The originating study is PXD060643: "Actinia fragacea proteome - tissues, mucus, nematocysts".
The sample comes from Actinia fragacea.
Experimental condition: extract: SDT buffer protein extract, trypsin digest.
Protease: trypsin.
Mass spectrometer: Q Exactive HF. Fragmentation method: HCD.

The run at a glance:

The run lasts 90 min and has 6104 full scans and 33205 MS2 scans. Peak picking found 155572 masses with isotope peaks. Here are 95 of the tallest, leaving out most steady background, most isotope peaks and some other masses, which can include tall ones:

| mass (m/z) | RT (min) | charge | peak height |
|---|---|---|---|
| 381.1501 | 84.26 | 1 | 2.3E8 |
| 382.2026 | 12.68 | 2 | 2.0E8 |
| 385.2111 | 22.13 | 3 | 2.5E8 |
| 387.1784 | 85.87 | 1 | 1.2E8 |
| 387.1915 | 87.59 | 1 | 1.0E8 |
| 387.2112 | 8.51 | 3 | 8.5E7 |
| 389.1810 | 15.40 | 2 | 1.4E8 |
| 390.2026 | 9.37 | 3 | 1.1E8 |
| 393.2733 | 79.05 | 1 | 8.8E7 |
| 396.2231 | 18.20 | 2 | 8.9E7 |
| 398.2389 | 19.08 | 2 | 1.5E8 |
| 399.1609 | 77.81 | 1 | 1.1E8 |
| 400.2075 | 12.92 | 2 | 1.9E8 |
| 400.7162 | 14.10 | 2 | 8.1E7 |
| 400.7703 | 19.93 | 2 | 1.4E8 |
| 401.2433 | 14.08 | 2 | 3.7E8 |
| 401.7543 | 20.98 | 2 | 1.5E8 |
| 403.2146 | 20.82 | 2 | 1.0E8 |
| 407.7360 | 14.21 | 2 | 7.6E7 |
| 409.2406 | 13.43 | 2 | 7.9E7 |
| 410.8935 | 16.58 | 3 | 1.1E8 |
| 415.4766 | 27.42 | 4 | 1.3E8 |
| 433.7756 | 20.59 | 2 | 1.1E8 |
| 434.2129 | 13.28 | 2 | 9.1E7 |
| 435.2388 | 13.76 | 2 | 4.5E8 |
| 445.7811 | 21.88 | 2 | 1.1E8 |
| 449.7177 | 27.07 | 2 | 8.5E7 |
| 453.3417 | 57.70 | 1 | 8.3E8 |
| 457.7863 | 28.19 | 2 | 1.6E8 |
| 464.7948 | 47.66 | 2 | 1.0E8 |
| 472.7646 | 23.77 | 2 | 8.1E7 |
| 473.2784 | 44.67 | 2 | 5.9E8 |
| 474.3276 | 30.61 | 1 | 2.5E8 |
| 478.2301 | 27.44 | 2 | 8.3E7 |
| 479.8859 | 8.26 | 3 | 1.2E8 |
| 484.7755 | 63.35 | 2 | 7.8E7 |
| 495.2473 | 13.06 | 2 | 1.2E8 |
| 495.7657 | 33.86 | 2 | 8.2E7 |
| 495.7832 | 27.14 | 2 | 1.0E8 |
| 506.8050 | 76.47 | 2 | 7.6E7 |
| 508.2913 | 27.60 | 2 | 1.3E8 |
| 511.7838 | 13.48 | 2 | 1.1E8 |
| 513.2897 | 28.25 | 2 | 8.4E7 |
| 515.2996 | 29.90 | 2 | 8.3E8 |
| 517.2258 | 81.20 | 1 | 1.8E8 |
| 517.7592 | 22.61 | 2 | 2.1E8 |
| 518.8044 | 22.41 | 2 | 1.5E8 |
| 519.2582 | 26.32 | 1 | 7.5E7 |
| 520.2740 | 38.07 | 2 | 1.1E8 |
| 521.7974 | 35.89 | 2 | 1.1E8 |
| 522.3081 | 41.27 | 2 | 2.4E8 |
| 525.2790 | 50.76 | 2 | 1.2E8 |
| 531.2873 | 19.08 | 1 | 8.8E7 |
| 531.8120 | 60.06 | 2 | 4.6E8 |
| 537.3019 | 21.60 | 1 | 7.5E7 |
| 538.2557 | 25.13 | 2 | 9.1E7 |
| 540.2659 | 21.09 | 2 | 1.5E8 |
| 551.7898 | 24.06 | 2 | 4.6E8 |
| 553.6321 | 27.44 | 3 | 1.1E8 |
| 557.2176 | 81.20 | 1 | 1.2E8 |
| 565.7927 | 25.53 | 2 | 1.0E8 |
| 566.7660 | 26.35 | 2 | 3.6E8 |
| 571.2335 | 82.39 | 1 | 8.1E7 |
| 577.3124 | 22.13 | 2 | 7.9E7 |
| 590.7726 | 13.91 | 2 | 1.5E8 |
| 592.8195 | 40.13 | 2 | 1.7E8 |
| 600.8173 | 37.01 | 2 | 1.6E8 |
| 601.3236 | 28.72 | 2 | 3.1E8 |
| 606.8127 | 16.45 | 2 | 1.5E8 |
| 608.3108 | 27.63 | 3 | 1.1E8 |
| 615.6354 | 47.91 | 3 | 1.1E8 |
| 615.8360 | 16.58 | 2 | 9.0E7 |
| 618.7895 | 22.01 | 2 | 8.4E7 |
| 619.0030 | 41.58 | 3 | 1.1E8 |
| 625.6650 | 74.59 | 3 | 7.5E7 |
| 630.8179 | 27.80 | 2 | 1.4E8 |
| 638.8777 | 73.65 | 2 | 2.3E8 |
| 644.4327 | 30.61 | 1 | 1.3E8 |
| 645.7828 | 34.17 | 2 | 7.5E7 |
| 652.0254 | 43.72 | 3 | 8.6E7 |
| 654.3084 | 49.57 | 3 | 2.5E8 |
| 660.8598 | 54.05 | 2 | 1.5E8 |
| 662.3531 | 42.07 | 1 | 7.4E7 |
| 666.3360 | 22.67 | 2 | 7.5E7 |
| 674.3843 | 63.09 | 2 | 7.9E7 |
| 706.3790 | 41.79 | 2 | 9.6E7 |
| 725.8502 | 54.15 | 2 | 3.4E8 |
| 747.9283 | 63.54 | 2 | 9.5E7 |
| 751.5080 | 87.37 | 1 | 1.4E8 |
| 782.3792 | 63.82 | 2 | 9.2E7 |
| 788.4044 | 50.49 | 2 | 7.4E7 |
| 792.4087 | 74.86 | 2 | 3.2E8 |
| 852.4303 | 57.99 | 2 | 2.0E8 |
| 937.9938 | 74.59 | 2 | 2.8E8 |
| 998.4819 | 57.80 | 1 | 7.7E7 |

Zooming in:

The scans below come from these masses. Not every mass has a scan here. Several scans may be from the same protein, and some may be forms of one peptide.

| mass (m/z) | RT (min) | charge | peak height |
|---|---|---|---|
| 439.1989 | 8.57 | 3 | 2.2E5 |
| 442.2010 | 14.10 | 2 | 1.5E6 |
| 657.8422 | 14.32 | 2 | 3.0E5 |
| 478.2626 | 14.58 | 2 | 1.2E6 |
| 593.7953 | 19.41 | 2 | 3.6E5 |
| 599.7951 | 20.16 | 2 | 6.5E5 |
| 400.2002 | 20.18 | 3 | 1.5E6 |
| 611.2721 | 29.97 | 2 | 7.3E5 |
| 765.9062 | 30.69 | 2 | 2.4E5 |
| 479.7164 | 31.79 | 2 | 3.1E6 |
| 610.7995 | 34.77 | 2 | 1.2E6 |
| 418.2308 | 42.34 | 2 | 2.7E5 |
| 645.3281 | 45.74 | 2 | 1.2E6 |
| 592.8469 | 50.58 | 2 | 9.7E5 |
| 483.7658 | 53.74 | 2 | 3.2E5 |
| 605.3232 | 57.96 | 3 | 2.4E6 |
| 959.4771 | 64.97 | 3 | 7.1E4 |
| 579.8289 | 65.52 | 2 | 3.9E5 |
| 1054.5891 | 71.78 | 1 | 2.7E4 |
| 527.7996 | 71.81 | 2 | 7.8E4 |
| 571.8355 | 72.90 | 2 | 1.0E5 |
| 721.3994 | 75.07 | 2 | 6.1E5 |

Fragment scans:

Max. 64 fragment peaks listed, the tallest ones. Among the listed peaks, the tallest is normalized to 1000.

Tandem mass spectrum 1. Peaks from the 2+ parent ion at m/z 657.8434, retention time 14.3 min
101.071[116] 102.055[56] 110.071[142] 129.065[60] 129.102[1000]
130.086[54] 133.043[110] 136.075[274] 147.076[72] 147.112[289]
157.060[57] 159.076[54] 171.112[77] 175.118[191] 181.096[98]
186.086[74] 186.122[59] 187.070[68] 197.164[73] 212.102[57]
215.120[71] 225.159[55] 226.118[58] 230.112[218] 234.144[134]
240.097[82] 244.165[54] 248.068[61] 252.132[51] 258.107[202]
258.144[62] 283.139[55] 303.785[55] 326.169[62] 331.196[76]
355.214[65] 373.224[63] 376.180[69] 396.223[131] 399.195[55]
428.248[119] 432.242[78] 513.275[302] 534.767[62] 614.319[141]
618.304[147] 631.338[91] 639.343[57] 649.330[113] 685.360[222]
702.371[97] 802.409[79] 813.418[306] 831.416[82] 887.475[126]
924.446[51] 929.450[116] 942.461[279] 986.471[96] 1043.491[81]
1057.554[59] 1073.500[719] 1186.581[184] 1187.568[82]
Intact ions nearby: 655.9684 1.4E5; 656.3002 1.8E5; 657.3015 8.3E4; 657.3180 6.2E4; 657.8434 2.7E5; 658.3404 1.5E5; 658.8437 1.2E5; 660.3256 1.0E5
Sequences that fit: {"KLMEQATPSPGR": "almost certain, 99%"}
From: SH3 domain-containing kinase-binding protein 1-like (LOC116303942, A0A6P8IQS6, Actinia tenebrosa)
Labelled peaks:
- Imm-Q, 101.071
- Imm-E, 102.055
- y1, 175.118
- b2-NH3, 225.159
- b3-H2O, 355.214
- b3, 373.224
- y4-NH3, 399.195
- y5, 513.275
- y6, 614.319
- precursor-NH3++, 649.330
- y7, 685.360
- b7, 802.409
- y8, 813.418
- y9-H2O, 924.446
- y9, 942.461
- y10, 1073.500
- y11, 1186.581

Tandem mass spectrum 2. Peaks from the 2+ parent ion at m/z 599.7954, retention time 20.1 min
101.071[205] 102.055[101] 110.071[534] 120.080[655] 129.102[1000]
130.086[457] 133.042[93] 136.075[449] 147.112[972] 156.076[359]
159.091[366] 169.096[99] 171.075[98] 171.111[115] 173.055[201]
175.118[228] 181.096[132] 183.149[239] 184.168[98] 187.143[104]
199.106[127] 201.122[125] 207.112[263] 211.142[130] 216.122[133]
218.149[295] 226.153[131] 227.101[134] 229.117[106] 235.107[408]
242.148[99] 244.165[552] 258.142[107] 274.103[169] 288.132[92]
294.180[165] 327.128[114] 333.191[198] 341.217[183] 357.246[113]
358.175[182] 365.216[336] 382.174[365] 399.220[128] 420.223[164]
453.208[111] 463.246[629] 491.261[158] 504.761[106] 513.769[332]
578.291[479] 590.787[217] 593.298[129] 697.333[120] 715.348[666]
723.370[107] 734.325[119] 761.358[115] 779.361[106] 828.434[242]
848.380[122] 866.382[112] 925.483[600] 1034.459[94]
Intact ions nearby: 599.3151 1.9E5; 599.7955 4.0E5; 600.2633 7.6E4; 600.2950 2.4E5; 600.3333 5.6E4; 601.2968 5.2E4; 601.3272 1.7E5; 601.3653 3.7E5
Sequences that fit: {"GDTPLHSASWK": "almost certain, 99%"}
From: Osteoclast-stimulating factor 1 (LOC116295876, A0A6P8I444, Actinia tenebrosa)
Labelled peaks:
- Imm-H, 110.071
- y1-H2O, 129.102
- y1-NH3, 130.086
- y1, 147.112
- Imm-W, 159.091
- int. TP-CO, 171.111
- b2, 173.055
- int. TP-H2O, 181.096
- int. PL-CO, 183.149
- int. TP, 199.106
- int. PL, 211.142
- b3, 274.103
- y2, 333.191
- y6++, 358.175
- y3, 420.223
- y8++, 463.246
- y4, 491.261
- y9-H2O++, 504.761
- y9++, 513.769
- y5, 578.291
- precursor-H2O++, 590.787
- int. PLHSAS, 593.298
- y6-H2O, 697.333
- y6, 715.348
- b8-H2O, 761.358
- b8, 779.361
- y7, 828.434
- b9-H2O, 848.380
- y8, 925.483
- b10-H2O, 1034.459

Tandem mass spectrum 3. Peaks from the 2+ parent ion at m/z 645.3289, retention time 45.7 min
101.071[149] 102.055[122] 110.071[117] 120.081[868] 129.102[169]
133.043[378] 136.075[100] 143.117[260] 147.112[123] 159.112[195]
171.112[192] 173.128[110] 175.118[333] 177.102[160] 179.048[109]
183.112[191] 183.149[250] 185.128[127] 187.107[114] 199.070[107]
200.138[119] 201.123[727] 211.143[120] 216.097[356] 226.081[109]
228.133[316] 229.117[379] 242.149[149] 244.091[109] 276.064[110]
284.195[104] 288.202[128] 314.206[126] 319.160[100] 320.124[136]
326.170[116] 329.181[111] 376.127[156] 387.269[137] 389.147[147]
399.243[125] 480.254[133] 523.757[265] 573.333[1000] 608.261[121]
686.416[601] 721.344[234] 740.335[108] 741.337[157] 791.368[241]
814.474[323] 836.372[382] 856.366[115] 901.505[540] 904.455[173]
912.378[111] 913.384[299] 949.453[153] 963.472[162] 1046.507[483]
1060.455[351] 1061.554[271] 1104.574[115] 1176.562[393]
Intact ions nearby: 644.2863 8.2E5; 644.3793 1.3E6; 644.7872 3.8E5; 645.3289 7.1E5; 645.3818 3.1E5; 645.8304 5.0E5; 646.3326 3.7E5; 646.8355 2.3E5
Sequences that fit: {"IDC(cam)SQIGEVLR": "almost certain, 99%"}
From: Myosin-2 essential light chain-like (LOC116291126, A0A6P8HN67, Actinia tenebrosa)
Labelled peaks:
- Imm-Q, 101.071
- Imm-E, 102.055
- Imm-C(cam), 133.043
- y1, 175.118
- a2, 201.123
- b2, 229.117
- y2, 288.202
- int. SQI, 329.181
- int. C(cam)SQ, 376.127
- y3, 387.269
- b3, 389.147
- y5, 573.333
- y6, 686.416
- y7, 814.474
- y8, 901.505
- y10, 1176.562

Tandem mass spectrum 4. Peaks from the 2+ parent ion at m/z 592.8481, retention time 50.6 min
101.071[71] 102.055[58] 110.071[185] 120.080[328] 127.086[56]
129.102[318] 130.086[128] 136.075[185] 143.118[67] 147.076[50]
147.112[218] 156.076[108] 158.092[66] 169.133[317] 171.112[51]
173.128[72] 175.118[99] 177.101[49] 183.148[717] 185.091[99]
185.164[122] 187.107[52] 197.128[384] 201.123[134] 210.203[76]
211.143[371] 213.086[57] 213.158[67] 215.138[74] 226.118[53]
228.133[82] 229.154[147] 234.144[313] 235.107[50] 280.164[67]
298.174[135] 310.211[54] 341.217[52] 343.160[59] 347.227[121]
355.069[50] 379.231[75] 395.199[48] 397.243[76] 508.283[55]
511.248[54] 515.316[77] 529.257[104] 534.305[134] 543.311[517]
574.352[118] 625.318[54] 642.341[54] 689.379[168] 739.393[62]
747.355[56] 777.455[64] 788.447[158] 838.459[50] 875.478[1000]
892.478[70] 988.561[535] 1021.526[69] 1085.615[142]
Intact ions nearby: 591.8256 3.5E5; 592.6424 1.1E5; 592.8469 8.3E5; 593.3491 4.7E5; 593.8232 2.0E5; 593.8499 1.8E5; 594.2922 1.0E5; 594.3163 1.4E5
Sequences that fit: {"VPLSVDNLISK": "almost certain, 99%"}
From: Uncharacterized protein LOC116289321 (LOC116289321, A0A6P8HHI5, Actinia tenebrosa)
Labelled peaks:
- y1-H2O, 129.102
- y1-NH3, 130.086
- y1, 147.112
- a2, 169.133
- int. LS-CO, 173.128
- int. PL-CO, 183.148
- int. SV, 187.107
- b2, 197.128
- int. LS, 201.123
- int. PL, 211.143
- int. NL, 228.133
- y2, 234.144
- int. PLS-H2O, 280.164
- int. PLS, 298.174
- b3, 310.211
- int. NLI, 341.217
- int. DNL, 343.160
- y3, 347.227
- b4-H2O, 379.231
- b4, 397.243
- y10-H2O++, 534.305
- y10++, 543.311
- y5, 574.352
- y6, 689.379
- y7, 788.447
- b8, 838.459
- y8, 875.478
- y9, 988.561
- y10, 1085.615

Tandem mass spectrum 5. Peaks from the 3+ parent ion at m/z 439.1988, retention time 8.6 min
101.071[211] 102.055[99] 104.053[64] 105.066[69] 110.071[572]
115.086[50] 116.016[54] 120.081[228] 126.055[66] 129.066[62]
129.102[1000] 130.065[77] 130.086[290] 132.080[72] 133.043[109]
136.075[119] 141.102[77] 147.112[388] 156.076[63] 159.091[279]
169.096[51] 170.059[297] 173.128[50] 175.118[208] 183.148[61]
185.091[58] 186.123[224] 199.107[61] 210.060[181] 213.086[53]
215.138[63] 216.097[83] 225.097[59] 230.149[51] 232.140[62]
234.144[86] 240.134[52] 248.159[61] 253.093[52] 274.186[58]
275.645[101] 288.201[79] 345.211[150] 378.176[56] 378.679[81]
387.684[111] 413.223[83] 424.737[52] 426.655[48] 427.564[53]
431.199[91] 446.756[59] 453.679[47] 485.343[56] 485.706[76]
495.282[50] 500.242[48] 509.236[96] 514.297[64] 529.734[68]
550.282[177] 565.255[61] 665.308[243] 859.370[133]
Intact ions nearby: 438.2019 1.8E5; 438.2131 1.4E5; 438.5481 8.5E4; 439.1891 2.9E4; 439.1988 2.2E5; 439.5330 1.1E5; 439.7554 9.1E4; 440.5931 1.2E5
Sequences that fit: {"WAAQGGHTEC(cam)AK": "highly likely, 90%"}
From: Osteoclast-stimulating factor 1 (LOC116295876, A0A6P8I444, Actinia tenebrosa)
Labelled peaks:
- Imm-Q, 101.071
- Imm-E, 102.055
- Imm-H, 110.071
- y1-H2O, 129.102
- y1-NH3, 130.086
- Imm-C(cam), 133.043
- y1, 147.112
- Imm-W, 159.091
- y3, 378.176
- y9-NH3++, 485.706
- y10++, 529.734
- y11++, 565.255
- y8, 859.370

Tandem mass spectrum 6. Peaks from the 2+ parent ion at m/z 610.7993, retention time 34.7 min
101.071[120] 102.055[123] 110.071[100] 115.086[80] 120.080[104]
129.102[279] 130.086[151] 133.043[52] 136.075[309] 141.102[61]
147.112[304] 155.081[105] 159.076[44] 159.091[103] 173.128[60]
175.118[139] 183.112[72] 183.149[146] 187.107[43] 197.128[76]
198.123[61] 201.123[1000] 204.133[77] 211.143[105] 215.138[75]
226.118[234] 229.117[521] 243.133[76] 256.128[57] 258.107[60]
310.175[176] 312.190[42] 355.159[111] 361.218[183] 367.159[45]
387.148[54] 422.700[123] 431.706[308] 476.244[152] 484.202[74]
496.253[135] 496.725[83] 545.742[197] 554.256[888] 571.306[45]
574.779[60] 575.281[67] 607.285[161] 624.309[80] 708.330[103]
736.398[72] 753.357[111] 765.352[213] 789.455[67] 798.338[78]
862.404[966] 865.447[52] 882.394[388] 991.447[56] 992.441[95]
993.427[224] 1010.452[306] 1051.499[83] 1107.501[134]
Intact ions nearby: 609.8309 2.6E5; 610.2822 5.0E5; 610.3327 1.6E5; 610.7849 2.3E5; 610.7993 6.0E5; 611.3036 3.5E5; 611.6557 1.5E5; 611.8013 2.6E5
Sequences that fit: {"LPQEEQWYK": "almost certain, 99%"}
From: NADH dehydrogenase [ubiquinone] 1 beta subcomplex subunit 9 (LOC116296596, A0A6P8HYX0, Actinia tenebrosa)
Labelled peaks:
- Imm-Q, 101.071
- Imm-E, 102.055
- y1-H2O, 129.102
- y1-NH3, 130.086
- Imm-Y, 136.075
- y1, 147.112
- Imm-W, 159.091
- a2, 183.149
- b2, 211.143
- y2, 310.175
- int. PQE, 355.159
- int. QEE, 387.148
- int. PQEE, 484.202
- y3, 496.253
- y7-H2O++, 496.725
- y8-NH3++, 545.742
- y8++, 554.256
- y4-NH3, 607.285
- y4, 624.309
- y5, 753.357
- int. PQEEQW, 798.338
- y6, 882.394
- y7-H2O, 992.441
- y7-NH3, 993.427
- y7, 1010.452
- y8, 1107.501

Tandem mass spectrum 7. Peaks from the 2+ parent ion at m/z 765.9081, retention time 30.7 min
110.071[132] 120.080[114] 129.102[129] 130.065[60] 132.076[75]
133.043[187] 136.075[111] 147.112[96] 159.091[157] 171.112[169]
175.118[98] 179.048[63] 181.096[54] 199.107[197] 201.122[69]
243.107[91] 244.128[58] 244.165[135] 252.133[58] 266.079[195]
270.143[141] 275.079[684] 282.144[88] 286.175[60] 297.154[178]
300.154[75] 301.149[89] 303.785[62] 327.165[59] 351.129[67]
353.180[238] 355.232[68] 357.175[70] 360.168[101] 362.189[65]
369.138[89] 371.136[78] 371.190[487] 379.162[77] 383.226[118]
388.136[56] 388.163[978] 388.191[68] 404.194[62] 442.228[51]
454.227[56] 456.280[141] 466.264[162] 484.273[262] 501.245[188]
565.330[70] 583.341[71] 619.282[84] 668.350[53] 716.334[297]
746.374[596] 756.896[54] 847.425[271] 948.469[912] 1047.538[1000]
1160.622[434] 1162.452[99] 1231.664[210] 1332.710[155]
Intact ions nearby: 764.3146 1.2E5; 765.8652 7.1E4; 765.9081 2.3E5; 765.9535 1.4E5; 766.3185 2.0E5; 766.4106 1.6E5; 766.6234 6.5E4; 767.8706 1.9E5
Sequences that fit: {"TPTAIVTTPSNVSSR": "almost certain, 99%"}
From: Uncharacterized protein LOC116295451 isoform X1 (LOC116295451, A0A6P8I2I9, Actinia tenebrosa)
Labelled peaks:
- a2, 171.112
- y1, 175.118
- b2-H2O, 181.096
- b2, 199.107
- int. VT, 201.122
- int. PTA-H2O, 252.133
- int. PTA, 270.143
- b3-H2O, 282.144
- int. TAI, 286.175
- b3, 300.154
- int. SNV, 301.149
- b4-H2O, 353.180
- b4, 371.190
- int. PTAI, 383.226
- a5, 456.280
- b5-H2O, 466.264
- b5, 484.273
- b6-H2O, 565.330
- b6, 583.341
- y7, 746.374
- precursor-H2O++, 756.896
- y8, 847.425
- y9, 948.469
- y10, 1047.538
- y11, 1160.622
- y12, 1231.664
- y13, 1332.710

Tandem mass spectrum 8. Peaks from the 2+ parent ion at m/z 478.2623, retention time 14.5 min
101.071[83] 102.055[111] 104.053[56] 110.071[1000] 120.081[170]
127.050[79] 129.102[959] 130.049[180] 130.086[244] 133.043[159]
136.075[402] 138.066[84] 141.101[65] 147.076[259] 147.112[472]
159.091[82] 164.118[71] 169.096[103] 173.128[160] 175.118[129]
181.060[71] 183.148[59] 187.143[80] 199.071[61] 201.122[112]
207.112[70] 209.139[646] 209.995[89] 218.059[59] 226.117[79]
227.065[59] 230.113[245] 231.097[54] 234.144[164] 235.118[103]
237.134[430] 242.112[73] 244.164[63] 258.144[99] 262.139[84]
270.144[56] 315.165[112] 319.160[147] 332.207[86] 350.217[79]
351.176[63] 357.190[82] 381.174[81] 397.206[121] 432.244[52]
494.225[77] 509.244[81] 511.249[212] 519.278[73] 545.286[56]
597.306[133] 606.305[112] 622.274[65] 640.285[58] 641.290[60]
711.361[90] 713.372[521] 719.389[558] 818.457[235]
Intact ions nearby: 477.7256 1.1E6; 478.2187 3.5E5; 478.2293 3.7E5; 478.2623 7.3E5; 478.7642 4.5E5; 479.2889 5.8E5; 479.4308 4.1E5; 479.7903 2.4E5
Sequences that fit: {"HVLSSLGDK": "almost certain, 99%"}
From: Myosin-2 essential light chain-like (LOC116291126, A0A6P8HN67, Actinia tenebrosa)
Labelled peaks:
- Imm-H, 110.071
- y1-H2O, 129.102
- y1-NH3, 130.086
- y1, 147.112
- a2, 209.139
- b2, 237.134
- int. SLG, 258.144
- y2, 262.139
- y3, 319.160
- b3-H2O, 332.207
- b3, 350.217
- y4, 432.244
- y5, 519.278
- y6, 606.305
- y7, 719.389
- y8, 818.457

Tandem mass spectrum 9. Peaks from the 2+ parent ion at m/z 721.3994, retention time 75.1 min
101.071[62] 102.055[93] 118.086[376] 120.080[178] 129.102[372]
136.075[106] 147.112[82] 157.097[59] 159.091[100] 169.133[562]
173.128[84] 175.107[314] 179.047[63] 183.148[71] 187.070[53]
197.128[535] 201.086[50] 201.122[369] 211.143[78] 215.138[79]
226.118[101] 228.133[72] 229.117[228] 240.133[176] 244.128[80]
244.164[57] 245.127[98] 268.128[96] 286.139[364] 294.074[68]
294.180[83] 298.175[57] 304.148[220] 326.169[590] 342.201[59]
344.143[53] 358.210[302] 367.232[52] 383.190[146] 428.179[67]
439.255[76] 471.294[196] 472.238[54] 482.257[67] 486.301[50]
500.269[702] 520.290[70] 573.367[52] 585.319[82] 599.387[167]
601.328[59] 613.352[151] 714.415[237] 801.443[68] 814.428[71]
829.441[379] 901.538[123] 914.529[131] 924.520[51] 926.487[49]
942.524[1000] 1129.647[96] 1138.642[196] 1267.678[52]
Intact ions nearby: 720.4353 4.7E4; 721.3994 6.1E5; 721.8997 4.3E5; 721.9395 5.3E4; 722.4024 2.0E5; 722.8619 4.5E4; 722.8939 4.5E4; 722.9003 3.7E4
Sequences that fit: {"DLDKPFLLPVEGV": "almost certain, 99%"}
From: Elongation factor Tu (LOC116308379, A0A6P8JA76, Actinia tenebrosa)
Labelled peaks:
- Imm-E, 102.055
- y1, 118.086
- Imm-F, 120.080
- y2-H2O, 157.097
- int. PV-CO, 169.133
- y2, 175.107
- int. LP-CO, 183.148
- int. EG, 187.070
- int. PV, 197.128
- a2, 201.122
- int. LP, 211.143
- b2, 229.117
- int. DK, 244.128
- int. PF, 245.127
- y3-H2O, 286.139
- y3, 304.148
- int. PVE, 326.169
- b3, 344.143
- int. PFL, 358.210
- int. PVEG, 383.190
- int. LPVE, 439.255
- int. PFLL, 471.294
- b4, 472.238
- y5-H2O, 482.257
- int. KPFL, 486.301
- y5, 500.269
- b9++, 520.290
- y6, 613.352
- a7, 801.443
- b7, 829.441
- a8, 914.529
- b8-H2O, 924.520
- b8, 942.524
- b10, 1138.642
- b11, 1267.678

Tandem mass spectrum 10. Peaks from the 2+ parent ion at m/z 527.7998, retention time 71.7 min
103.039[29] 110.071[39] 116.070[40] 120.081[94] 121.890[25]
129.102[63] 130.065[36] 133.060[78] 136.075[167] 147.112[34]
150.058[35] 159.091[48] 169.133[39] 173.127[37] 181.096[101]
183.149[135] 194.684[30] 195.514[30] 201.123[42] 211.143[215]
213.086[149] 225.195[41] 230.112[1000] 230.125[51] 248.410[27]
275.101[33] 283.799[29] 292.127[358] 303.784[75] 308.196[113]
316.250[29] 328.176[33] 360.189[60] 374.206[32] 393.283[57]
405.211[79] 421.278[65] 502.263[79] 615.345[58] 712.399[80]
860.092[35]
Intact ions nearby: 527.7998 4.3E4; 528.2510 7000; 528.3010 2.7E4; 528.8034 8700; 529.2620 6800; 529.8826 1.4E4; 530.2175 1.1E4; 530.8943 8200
Sequences that fit: {"YQIPLPLPN": "almost certain, 99%"}
From: Beta,beta-carotene 9',10'-oxygenase-like (LOC116295436, A0A6P8HRU3, Actinia tenebrosa)
Labelled peaks:
- y1, 133.060
- Imm-Y, 136.075
- int. IP-CO, 183.149
- int. IP, 211.143
- y2-NH3, 213.086
- y2, 230.112
- b2-NH3, 275.101
- b2, 292.127
- int. PLP, 308.196
- b3, 405.211
- int. IPLP, 421.278
- b4, 502.263
- b5, 615.345
- b6, 712.399

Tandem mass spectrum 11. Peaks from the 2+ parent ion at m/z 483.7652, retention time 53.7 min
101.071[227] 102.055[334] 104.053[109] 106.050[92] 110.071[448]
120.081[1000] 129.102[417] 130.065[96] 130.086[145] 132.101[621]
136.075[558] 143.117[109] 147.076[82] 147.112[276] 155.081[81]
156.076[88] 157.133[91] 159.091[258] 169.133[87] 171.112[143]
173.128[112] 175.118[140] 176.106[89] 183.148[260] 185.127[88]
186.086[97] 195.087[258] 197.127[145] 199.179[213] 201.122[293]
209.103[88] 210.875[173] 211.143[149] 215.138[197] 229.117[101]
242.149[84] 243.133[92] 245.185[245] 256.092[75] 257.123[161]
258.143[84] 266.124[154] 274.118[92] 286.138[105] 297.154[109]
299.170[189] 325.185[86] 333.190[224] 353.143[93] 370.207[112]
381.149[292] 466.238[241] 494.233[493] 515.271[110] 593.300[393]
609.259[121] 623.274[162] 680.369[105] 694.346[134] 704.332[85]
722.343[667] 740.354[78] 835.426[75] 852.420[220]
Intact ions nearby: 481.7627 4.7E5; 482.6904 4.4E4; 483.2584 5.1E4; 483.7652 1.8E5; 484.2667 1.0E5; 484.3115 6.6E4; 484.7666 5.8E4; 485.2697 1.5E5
Sequences that fit: {"GHADIVELL": "almost certain, 99%"}
From: Osteoclast-stimulating factor 1 (LOC116295876, A0A6P8I444, Actinia tenebrosa)
Labelled peaks:
- Imm-E, 102.055
- Imm-H, 110.071
- y1, 132.101
- b2, 195.087
- y2, 245.185
- b3, 266.124
- b6++, 297.154
- b4, 381.149
- a5, 466.238
- b5, 494.233
- b6, 593.300
- a7, 694.346
- b7-H2O, 704.332
- b7, 722.343
- b8, 835.426

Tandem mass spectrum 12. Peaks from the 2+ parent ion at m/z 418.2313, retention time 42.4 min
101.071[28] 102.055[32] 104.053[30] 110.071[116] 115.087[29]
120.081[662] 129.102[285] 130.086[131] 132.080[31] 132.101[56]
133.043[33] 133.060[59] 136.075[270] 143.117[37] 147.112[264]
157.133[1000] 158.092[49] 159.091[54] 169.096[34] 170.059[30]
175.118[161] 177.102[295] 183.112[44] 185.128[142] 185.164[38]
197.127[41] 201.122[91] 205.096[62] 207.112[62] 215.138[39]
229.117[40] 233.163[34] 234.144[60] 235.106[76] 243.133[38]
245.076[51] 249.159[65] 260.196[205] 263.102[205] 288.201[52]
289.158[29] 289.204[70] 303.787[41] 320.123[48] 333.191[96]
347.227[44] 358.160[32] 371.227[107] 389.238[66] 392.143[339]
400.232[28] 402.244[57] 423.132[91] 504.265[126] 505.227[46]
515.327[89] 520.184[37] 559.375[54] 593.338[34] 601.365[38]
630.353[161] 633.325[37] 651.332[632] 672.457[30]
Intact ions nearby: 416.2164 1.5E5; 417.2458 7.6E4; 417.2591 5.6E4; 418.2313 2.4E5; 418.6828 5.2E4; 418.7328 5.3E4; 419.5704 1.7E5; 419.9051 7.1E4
Sequences that fit: {"AIFDELK": "highly likely, 90%"}
From: Cephalotoxin-like protein (LOC116302868, A0A6P8IP28, Actinia tenebrosa)
Labelled peaks:
- Imm-E, 102.055
- Imm-F, 120.081
- y1-H2O, 129.102
- y1-NH3, 130.086
- y1, 147.112
- a2, 157.133
- b2, 185.128
- int. EL-CO, 215.138
- int. FD-CO, 235.106
- int. EL, 243.133
- int. DE, 245.076
- y2, 260.196
- int. FD, 263.102
- int. DEL, 358.160
- y3-H2O, 371.227
- y3, 389.238
- int. FDE, 392.143
- y4, 504.265
- int. IFDE, 505.227
- y5-H2O, 633.325
- y5, 651.332

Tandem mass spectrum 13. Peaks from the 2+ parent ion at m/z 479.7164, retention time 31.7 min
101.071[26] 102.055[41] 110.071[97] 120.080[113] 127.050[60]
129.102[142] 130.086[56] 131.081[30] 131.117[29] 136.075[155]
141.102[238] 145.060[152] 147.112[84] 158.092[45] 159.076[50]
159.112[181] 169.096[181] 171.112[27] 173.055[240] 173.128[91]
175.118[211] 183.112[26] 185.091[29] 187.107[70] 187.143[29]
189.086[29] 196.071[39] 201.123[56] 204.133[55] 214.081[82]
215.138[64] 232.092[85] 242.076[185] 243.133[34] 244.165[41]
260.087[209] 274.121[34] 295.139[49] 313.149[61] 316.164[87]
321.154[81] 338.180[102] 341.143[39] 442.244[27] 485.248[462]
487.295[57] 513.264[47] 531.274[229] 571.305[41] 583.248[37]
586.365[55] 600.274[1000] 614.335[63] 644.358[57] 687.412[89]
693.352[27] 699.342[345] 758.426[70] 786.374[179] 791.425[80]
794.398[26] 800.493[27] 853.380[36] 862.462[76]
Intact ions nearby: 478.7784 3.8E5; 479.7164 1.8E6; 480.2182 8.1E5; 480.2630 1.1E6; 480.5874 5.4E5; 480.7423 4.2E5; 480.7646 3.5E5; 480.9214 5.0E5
Sequences that fit: {"DGSVDFYR": "almost certain, 99%"}
From: Fibrinogen C domain-containing protein 1-like (LOC116300731, A0A6P8IFQ5, Actinia tenebrosa)
Labelled peaks:
- Imm-F, 120.080
- Imm-Y, 136.075
- a2, 145.060
- y1-NH3, 158.092
- int. SV-CO, 159.112
- int. SV-H2O, 169.096
- b2, 173.055
- y1, 175.118
- int. SV, 187.107
- a3, 232.092
- b3-H2O, 242.076
- b3, 260.087
- y2-NH3, 321.154
- y2, 338.180
- b4-H2O, 341.143
- y3, 485.248
- y4-NH3, 583.248
- y4, 600.274
- y5, 699.342
- y6, 786.374

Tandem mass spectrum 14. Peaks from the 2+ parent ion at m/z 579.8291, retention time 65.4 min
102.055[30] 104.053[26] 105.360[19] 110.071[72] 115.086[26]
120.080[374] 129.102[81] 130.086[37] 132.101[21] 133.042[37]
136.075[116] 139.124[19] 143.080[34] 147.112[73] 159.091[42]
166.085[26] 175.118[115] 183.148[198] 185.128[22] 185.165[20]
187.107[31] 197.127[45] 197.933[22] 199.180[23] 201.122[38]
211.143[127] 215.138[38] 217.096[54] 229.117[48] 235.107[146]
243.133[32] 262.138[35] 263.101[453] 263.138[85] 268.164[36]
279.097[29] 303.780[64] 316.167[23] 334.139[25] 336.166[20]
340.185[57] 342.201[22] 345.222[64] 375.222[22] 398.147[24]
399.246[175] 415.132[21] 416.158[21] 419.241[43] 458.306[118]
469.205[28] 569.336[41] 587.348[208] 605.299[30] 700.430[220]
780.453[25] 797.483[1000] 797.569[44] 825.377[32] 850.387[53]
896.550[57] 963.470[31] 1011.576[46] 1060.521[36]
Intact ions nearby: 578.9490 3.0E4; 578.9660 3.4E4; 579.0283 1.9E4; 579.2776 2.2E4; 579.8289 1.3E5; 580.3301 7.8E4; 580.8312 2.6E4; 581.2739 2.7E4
Sequences that fit: {"FDVPLEIGLR": "almost certain, 99%"}
From: Elongation factor Tu (LOC116308379, A0A6P8JA76, Actinia tenebrosa)
Labelled peaks:
- Imm-E, 102.055
- Imm-F, 120.080
- y1, 175.118
- int. PL-CO, 183.148
- int. VP, 197.127
- int. PL, 211.143
- int. LE-CO, 215.138
- a2, 235.107
- int. LE, 243.133
- b2, 263.101
- int. PLE, 340.185
- y3, 345.222
- y7++, 399.246
- y4, 458.306
- y5-H2O, 569.336
- y5, 587.348
- y6, 700.430
- y7-NH3, 780.453
- y7, 797.483
- y8, 896.550
- y9, 1011.576

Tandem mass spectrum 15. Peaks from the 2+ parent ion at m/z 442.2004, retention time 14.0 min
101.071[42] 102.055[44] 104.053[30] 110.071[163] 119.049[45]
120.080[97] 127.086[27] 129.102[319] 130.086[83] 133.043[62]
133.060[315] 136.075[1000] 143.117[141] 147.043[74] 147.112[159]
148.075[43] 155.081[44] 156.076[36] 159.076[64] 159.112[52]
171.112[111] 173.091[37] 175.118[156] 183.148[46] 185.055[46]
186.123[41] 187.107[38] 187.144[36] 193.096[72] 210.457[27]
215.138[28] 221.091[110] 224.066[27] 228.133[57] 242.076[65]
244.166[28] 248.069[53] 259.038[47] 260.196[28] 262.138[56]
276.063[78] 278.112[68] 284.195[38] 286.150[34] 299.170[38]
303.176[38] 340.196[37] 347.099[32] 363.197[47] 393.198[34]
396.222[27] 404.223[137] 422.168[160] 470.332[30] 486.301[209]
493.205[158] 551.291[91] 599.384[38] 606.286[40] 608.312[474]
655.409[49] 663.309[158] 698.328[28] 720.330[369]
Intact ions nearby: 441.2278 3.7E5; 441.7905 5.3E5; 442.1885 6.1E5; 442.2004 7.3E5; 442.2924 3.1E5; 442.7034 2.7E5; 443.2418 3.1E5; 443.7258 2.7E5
Sequences that fit: {"YGGLAC(cam)DK": "almost certain, 99%"}
From: Uncharacterized protein LOC116298900 (LOC116298900, A0A6P8I7V3, Actinia tenebrosa)
Labelled peaks:
- y1-H2O, 129.102
- y1-NH3, 130.086
- Imm-C(cam), 133.043
- Imm-Y, 136.075
- y1, 147.112
- a2, 193.096
- b2, 221.091
- int. GGL, 228.133
- y2, 262.138
- b3, 278.112
- int. GGLA, 299.170
- int. AC(cam)D, 347.099
- y3, 422.168
- y4, 493.205
- y5, 606.286
- y6, 663.309
- y7, 720.330

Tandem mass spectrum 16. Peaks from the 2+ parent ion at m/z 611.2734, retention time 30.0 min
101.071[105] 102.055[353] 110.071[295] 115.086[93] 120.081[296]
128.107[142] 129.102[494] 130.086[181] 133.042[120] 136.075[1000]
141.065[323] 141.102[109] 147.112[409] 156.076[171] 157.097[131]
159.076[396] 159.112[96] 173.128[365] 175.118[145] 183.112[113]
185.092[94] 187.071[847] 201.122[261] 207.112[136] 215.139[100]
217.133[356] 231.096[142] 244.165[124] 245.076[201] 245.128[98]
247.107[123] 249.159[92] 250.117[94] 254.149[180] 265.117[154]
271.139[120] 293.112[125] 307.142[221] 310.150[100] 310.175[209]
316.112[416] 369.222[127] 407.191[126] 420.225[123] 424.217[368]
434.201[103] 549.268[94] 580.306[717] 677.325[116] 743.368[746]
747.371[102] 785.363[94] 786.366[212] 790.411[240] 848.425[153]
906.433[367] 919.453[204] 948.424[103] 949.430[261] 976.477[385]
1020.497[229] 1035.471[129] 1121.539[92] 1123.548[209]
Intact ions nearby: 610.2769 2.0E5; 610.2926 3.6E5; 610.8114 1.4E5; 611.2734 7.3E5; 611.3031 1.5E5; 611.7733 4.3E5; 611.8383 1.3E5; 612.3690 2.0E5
Sequences that fit: {"ADEYYGVNYK": "almost certain, 99%"}
From: Uncharacterized protein LOC116298900 (LOC116298900, A0A6P8I7V3, Actinia tenebrosa)
Labelled peaks:
- Imm-E, 102.055
- y1-H2O, 129.102
- y1-NH3, 130.086
- Imm-Y, 136.075
- y1, 147.112
- a2, 159.076
- b2, 187.071
- int. GVN, 271.139
- y2, 310.175
- b3, 316.112
- y3-NH3, 407.191
- y3, 424.217
- int. YGVN, 434.201
- y5, 580.306
- y6, 743.368
- y7, 906.433
- y8, 1035.471

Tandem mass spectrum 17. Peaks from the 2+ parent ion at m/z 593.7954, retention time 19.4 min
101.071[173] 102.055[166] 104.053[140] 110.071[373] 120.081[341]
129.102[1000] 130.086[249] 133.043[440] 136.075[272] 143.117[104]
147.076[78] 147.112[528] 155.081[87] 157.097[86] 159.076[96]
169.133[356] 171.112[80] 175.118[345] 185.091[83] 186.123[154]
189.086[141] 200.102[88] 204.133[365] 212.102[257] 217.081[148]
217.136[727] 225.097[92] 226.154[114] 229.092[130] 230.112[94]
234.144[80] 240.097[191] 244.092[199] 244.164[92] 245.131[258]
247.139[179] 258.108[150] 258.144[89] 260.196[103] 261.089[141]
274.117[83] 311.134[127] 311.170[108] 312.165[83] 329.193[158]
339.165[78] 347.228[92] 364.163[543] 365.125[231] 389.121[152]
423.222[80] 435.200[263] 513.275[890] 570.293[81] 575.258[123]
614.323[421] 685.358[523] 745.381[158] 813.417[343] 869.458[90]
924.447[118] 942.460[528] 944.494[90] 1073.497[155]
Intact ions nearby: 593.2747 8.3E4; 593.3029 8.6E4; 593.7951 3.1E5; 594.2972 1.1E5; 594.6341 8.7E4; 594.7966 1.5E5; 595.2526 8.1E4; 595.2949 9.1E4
Against scan 1, the neutral mass is about 128.10 Da lighter. The peaks in common include scan 1's y1, y5, y6, y7, y8, y9 and y10. Shifted by that mass: scan 1's b3 to 245.131 (b2 here).
Sequences that fit: {"LMEQATPSPGR": "almost certain, 99%"}
From: SH3 domain-containing kinase-binding protein 1-like (LOC116303942, A0A6P8IQS6, Actinia tenebrosa)
Labelled peaks:
- Imm-Q, 101.071
- Imm-E, 102.055
- Imm-M, 104.053
- y1, 175.118
- a2, 217.136
- b2, 245.131
- y3-NH3, 312.165
- y3, 329.193
- int. PSPG, 339.165
- y5, 513.275
- y6, 614.323
- y7, 685.358
- y8, 813.417
- y9-H2O, 924.447
- y9, 942.460
- y10, 1073.497

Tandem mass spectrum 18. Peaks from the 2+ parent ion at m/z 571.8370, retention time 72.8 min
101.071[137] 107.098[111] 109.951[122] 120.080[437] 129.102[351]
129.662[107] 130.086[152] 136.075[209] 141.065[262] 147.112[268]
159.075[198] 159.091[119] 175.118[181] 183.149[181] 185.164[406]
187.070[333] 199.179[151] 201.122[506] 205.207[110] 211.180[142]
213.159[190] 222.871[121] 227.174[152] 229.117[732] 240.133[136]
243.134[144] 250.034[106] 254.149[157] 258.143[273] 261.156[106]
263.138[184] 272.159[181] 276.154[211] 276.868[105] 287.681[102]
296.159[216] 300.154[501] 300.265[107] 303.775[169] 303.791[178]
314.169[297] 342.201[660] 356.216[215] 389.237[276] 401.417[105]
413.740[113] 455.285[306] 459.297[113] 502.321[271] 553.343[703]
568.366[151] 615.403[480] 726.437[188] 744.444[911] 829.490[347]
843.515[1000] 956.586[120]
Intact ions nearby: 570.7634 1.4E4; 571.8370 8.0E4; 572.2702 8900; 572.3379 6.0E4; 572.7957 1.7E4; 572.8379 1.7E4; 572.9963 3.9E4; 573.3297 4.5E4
Sequences that fit: {"ADIVELLLEK": "almost certain, 99%"}
From: Osteoclast-stimulating factor 1 (LOC116295876, A0A6P8I444, Actinia tenebrosa)
Labelled peaks:
- y1-H2O, 129.102
- y1-NH3, 130.086
- y1, 147.112
- a2, 159.075
- b2, 187.070
- y2-H2O, 258.143
- a3, 272.159
- y2, 276.154
- b3, 300.154
- int. IVE, 342.201
- int. ELL, 356.216
- y3, 389.237
- int. IVEL, 455.285
- y4, 502.321
- y5, 615.403
- y6-H2O, 726.437
- y6, 744.444
- y7, 843.515

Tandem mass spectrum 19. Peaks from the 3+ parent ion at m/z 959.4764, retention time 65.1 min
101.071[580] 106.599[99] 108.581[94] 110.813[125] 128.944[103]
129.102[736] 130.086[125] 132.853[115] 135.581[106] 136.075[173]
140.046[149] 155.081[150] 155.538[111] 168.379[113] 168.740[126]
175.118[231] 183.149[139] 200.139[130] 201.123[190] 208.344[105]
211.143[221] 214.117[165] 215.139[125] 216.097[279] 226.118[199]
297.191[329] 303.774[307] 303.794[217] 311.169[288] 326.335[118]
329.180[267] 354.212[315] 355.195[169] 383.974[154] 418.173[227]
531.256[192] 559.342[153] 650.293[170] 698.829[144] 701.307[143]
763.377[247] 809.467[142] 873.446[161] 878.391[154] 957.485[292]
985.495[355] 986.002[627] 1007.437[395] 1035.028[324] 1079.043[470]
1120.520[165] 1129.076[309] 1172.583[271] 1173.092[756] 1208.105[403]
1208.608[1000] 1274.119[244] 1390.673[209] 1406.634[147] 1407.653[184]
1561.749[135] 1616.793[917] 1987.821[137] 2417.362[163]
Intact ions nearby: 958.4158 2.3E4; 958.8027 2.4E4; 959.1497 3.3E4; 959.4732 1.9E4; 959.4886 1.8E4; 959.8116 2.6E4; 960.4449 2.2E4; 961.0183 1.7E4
Sequences that fit: {"ISQMASTSVGPAKPLGQTIEDIMETNR at M+2": "more likely than not, 75%", "ISQMASTSVGPAKPLGQ(deam)TIEDIMETNR at M+1": "less likely, 15%"}
From: Brain-specific angiogenesis inhibitor 1-associated protein 2-like protein 2 (LOC116293021, A0A6P8HML9, Actinia tenebrosa)
Labelled peaks (first sequence):
- Imm-Q, 101.071
- y1, 175.118
- b2, 201.123
- int. GPA, 226.118
- int. PAK, 297.191
- b3-H2O, 311.169
- b3, 329.180
- int. GPAK, 354.212
- int. SQMA, 418.173
- b5, 531.256
- y5, 650.293
- y6, 763.377
- y7, 878.391
- y18++, 985.495
- y18++ isotope, 986.002
- y8, 1007.437
- y19++, 1035.028
- y9, 1120.520
- y21++, 1129.076
- y22++, 1172.583
- y22++ isotope, 1173.092
- y23++, 1208.105
- y23++ isotope, 1208.608
- y12, 1406.634
- y14, 1616.793

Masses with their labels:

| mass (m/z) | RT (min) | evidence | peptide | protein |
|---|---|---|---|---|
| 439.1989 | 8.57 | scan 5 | WAAQGGHTEC(cam)AK | Osteoclast-stimulating factor 1 (A0A6P8I444) |
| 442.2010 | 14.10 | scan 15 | YGGLAC(cam)DK | Uncharacterized protein LOC116298900 (A0A6P8I7V3) |
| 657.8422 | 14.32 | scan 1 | KLMEQATPSPGR | SH3 domain-containing kinase-binding protein 1-like (A0A6P8IQS6) |
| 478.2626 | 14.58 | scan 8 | HVLSSLGDK | Myosin-2 essential light chain-like (A0A6P8HN67) |
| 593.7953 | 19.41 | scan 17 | LMEQATPSPGR | SH3 domain-containing kinase-binding protein 1-like (A0A6P8IQS6) |
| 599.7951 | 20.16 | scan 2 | GDTPLHSASWK | Osteoclast-stimulating factor 1 (A0A6P8I444) |
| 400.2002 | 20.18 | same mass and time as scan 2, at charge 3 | GDTPLHSASWK | Osteoclast-stimulating factor 1 (A0A6P8I444) |
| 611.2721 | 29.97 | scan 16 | ADEYYGVNYK | Uncharacterized protein LOC116298900 (A0A6P8I7V3) |
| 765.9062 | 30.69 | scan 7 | TPTAIVTTPSNVSSR | Uncharacterized protein LOC116295451 isoform X1 (A0A6P8I2I9) |
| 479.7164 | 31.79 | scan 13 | DGSVDFYR | Fibrinogen C domain-containing protein 1-like (A0A6P8IFQ5) |
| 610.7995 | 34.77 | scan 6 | LPQEEQWYK | NADH dehydrogenase [ubiquinone] 1 beta subcomplex subunit 9 (A0A6P8HYX0) |
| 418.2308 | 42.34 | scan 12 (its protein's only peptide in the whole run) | AIFDELK | Cephalotoxin-like protein (A0A6P8IP28) (rests on one peptide) |
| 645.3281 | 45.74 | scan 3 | IDC(cam)SQIGEVLR | Myosin-2 essential light chain-like (A0A6P8HN67) |
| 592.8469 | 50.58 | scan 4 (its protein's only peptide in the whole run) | VPLSVDNLISK | Uncharacterized protein LOC116289321 (A0A6P8HHI5) (rests on one peptide) |
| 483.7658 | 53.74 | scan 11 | GHADIVELL | Osteoclast-stimulating factor 1 (A0A6P8I444) |
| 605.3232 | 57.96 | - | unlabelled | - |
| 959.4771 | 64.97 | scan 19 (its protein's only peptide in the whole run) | ISQMASTSVGPAKPLGQTIEDIMETNR at M+2 (uncertain) | Brain-specific angiogenesis inhibitor 1-associated protein 2-like protein 2 (A0A6P8HML9) (rests on one peptide) |
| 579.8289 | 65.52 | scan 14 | FDVPLEIGLR | Elongation factor Tu (A0A6P8JA76) |
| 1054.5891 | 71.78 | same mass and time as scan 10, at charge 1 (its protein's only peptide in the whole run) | YQIPLPLPN | Beta,beta-carotene 9',10'-oxygenase-like (A0A6P8HRU3) (rests on one peptide) |
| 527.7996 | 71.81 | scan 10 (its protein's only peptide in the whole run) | YQIPLPLPN | Beta,beta-carotene 9',10'-oxygenase-like (A0A6P8HRU3) (rests on one peptide) |
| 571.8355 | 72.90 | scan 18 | ADIVELLLEK | Osteoclast-stimulating factor 1 (A0A6P8I444) |
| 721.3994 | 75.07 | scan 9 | DLDKPFLLPVEGV | Elongation factor Tu (A0A6P8JA76) |

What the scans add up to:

- Scans 1 and 17: 2 peptides of SH3 domain-containing kinase-binding protein 1-like (LOC116303942, A0A6P8IQS6, Actinia tenebrosa). These scans cover residues 213-224 of its 351 residues.
- Scans 2, 5, 11 and 18: 4 peptides of Osteoclast-stimulating factor 1 (LOC116295876, A0A6P8I444, Actinia tenebrosa). These scans cover residues 117-128 and 145-167 of its 212 residues.
- Scans 3 and 8: 2 peptides of Myosin-2 essential light chain-like (LOC116291126, A0A6P8HN67, Actinia tenebrosa). These scans cover residues 23-33 and 109-117 of its 149 residues.
- Scans 9 and 14: 2 peptides of Elongation factor Tu (LOC116308379, A0A6P8JA76, Actinia tenebrosa). These scans cover residues 263-275 and 422-431 of its 451 residues.
- Scans 15 and 16: 2 peptides of Uncharacterized protein LOC116298900 (LOC116298900, A0A6P8I7V3, Actinia tenebrosa). These scans cover residues 182-189 and 450-459 of its 490 residues.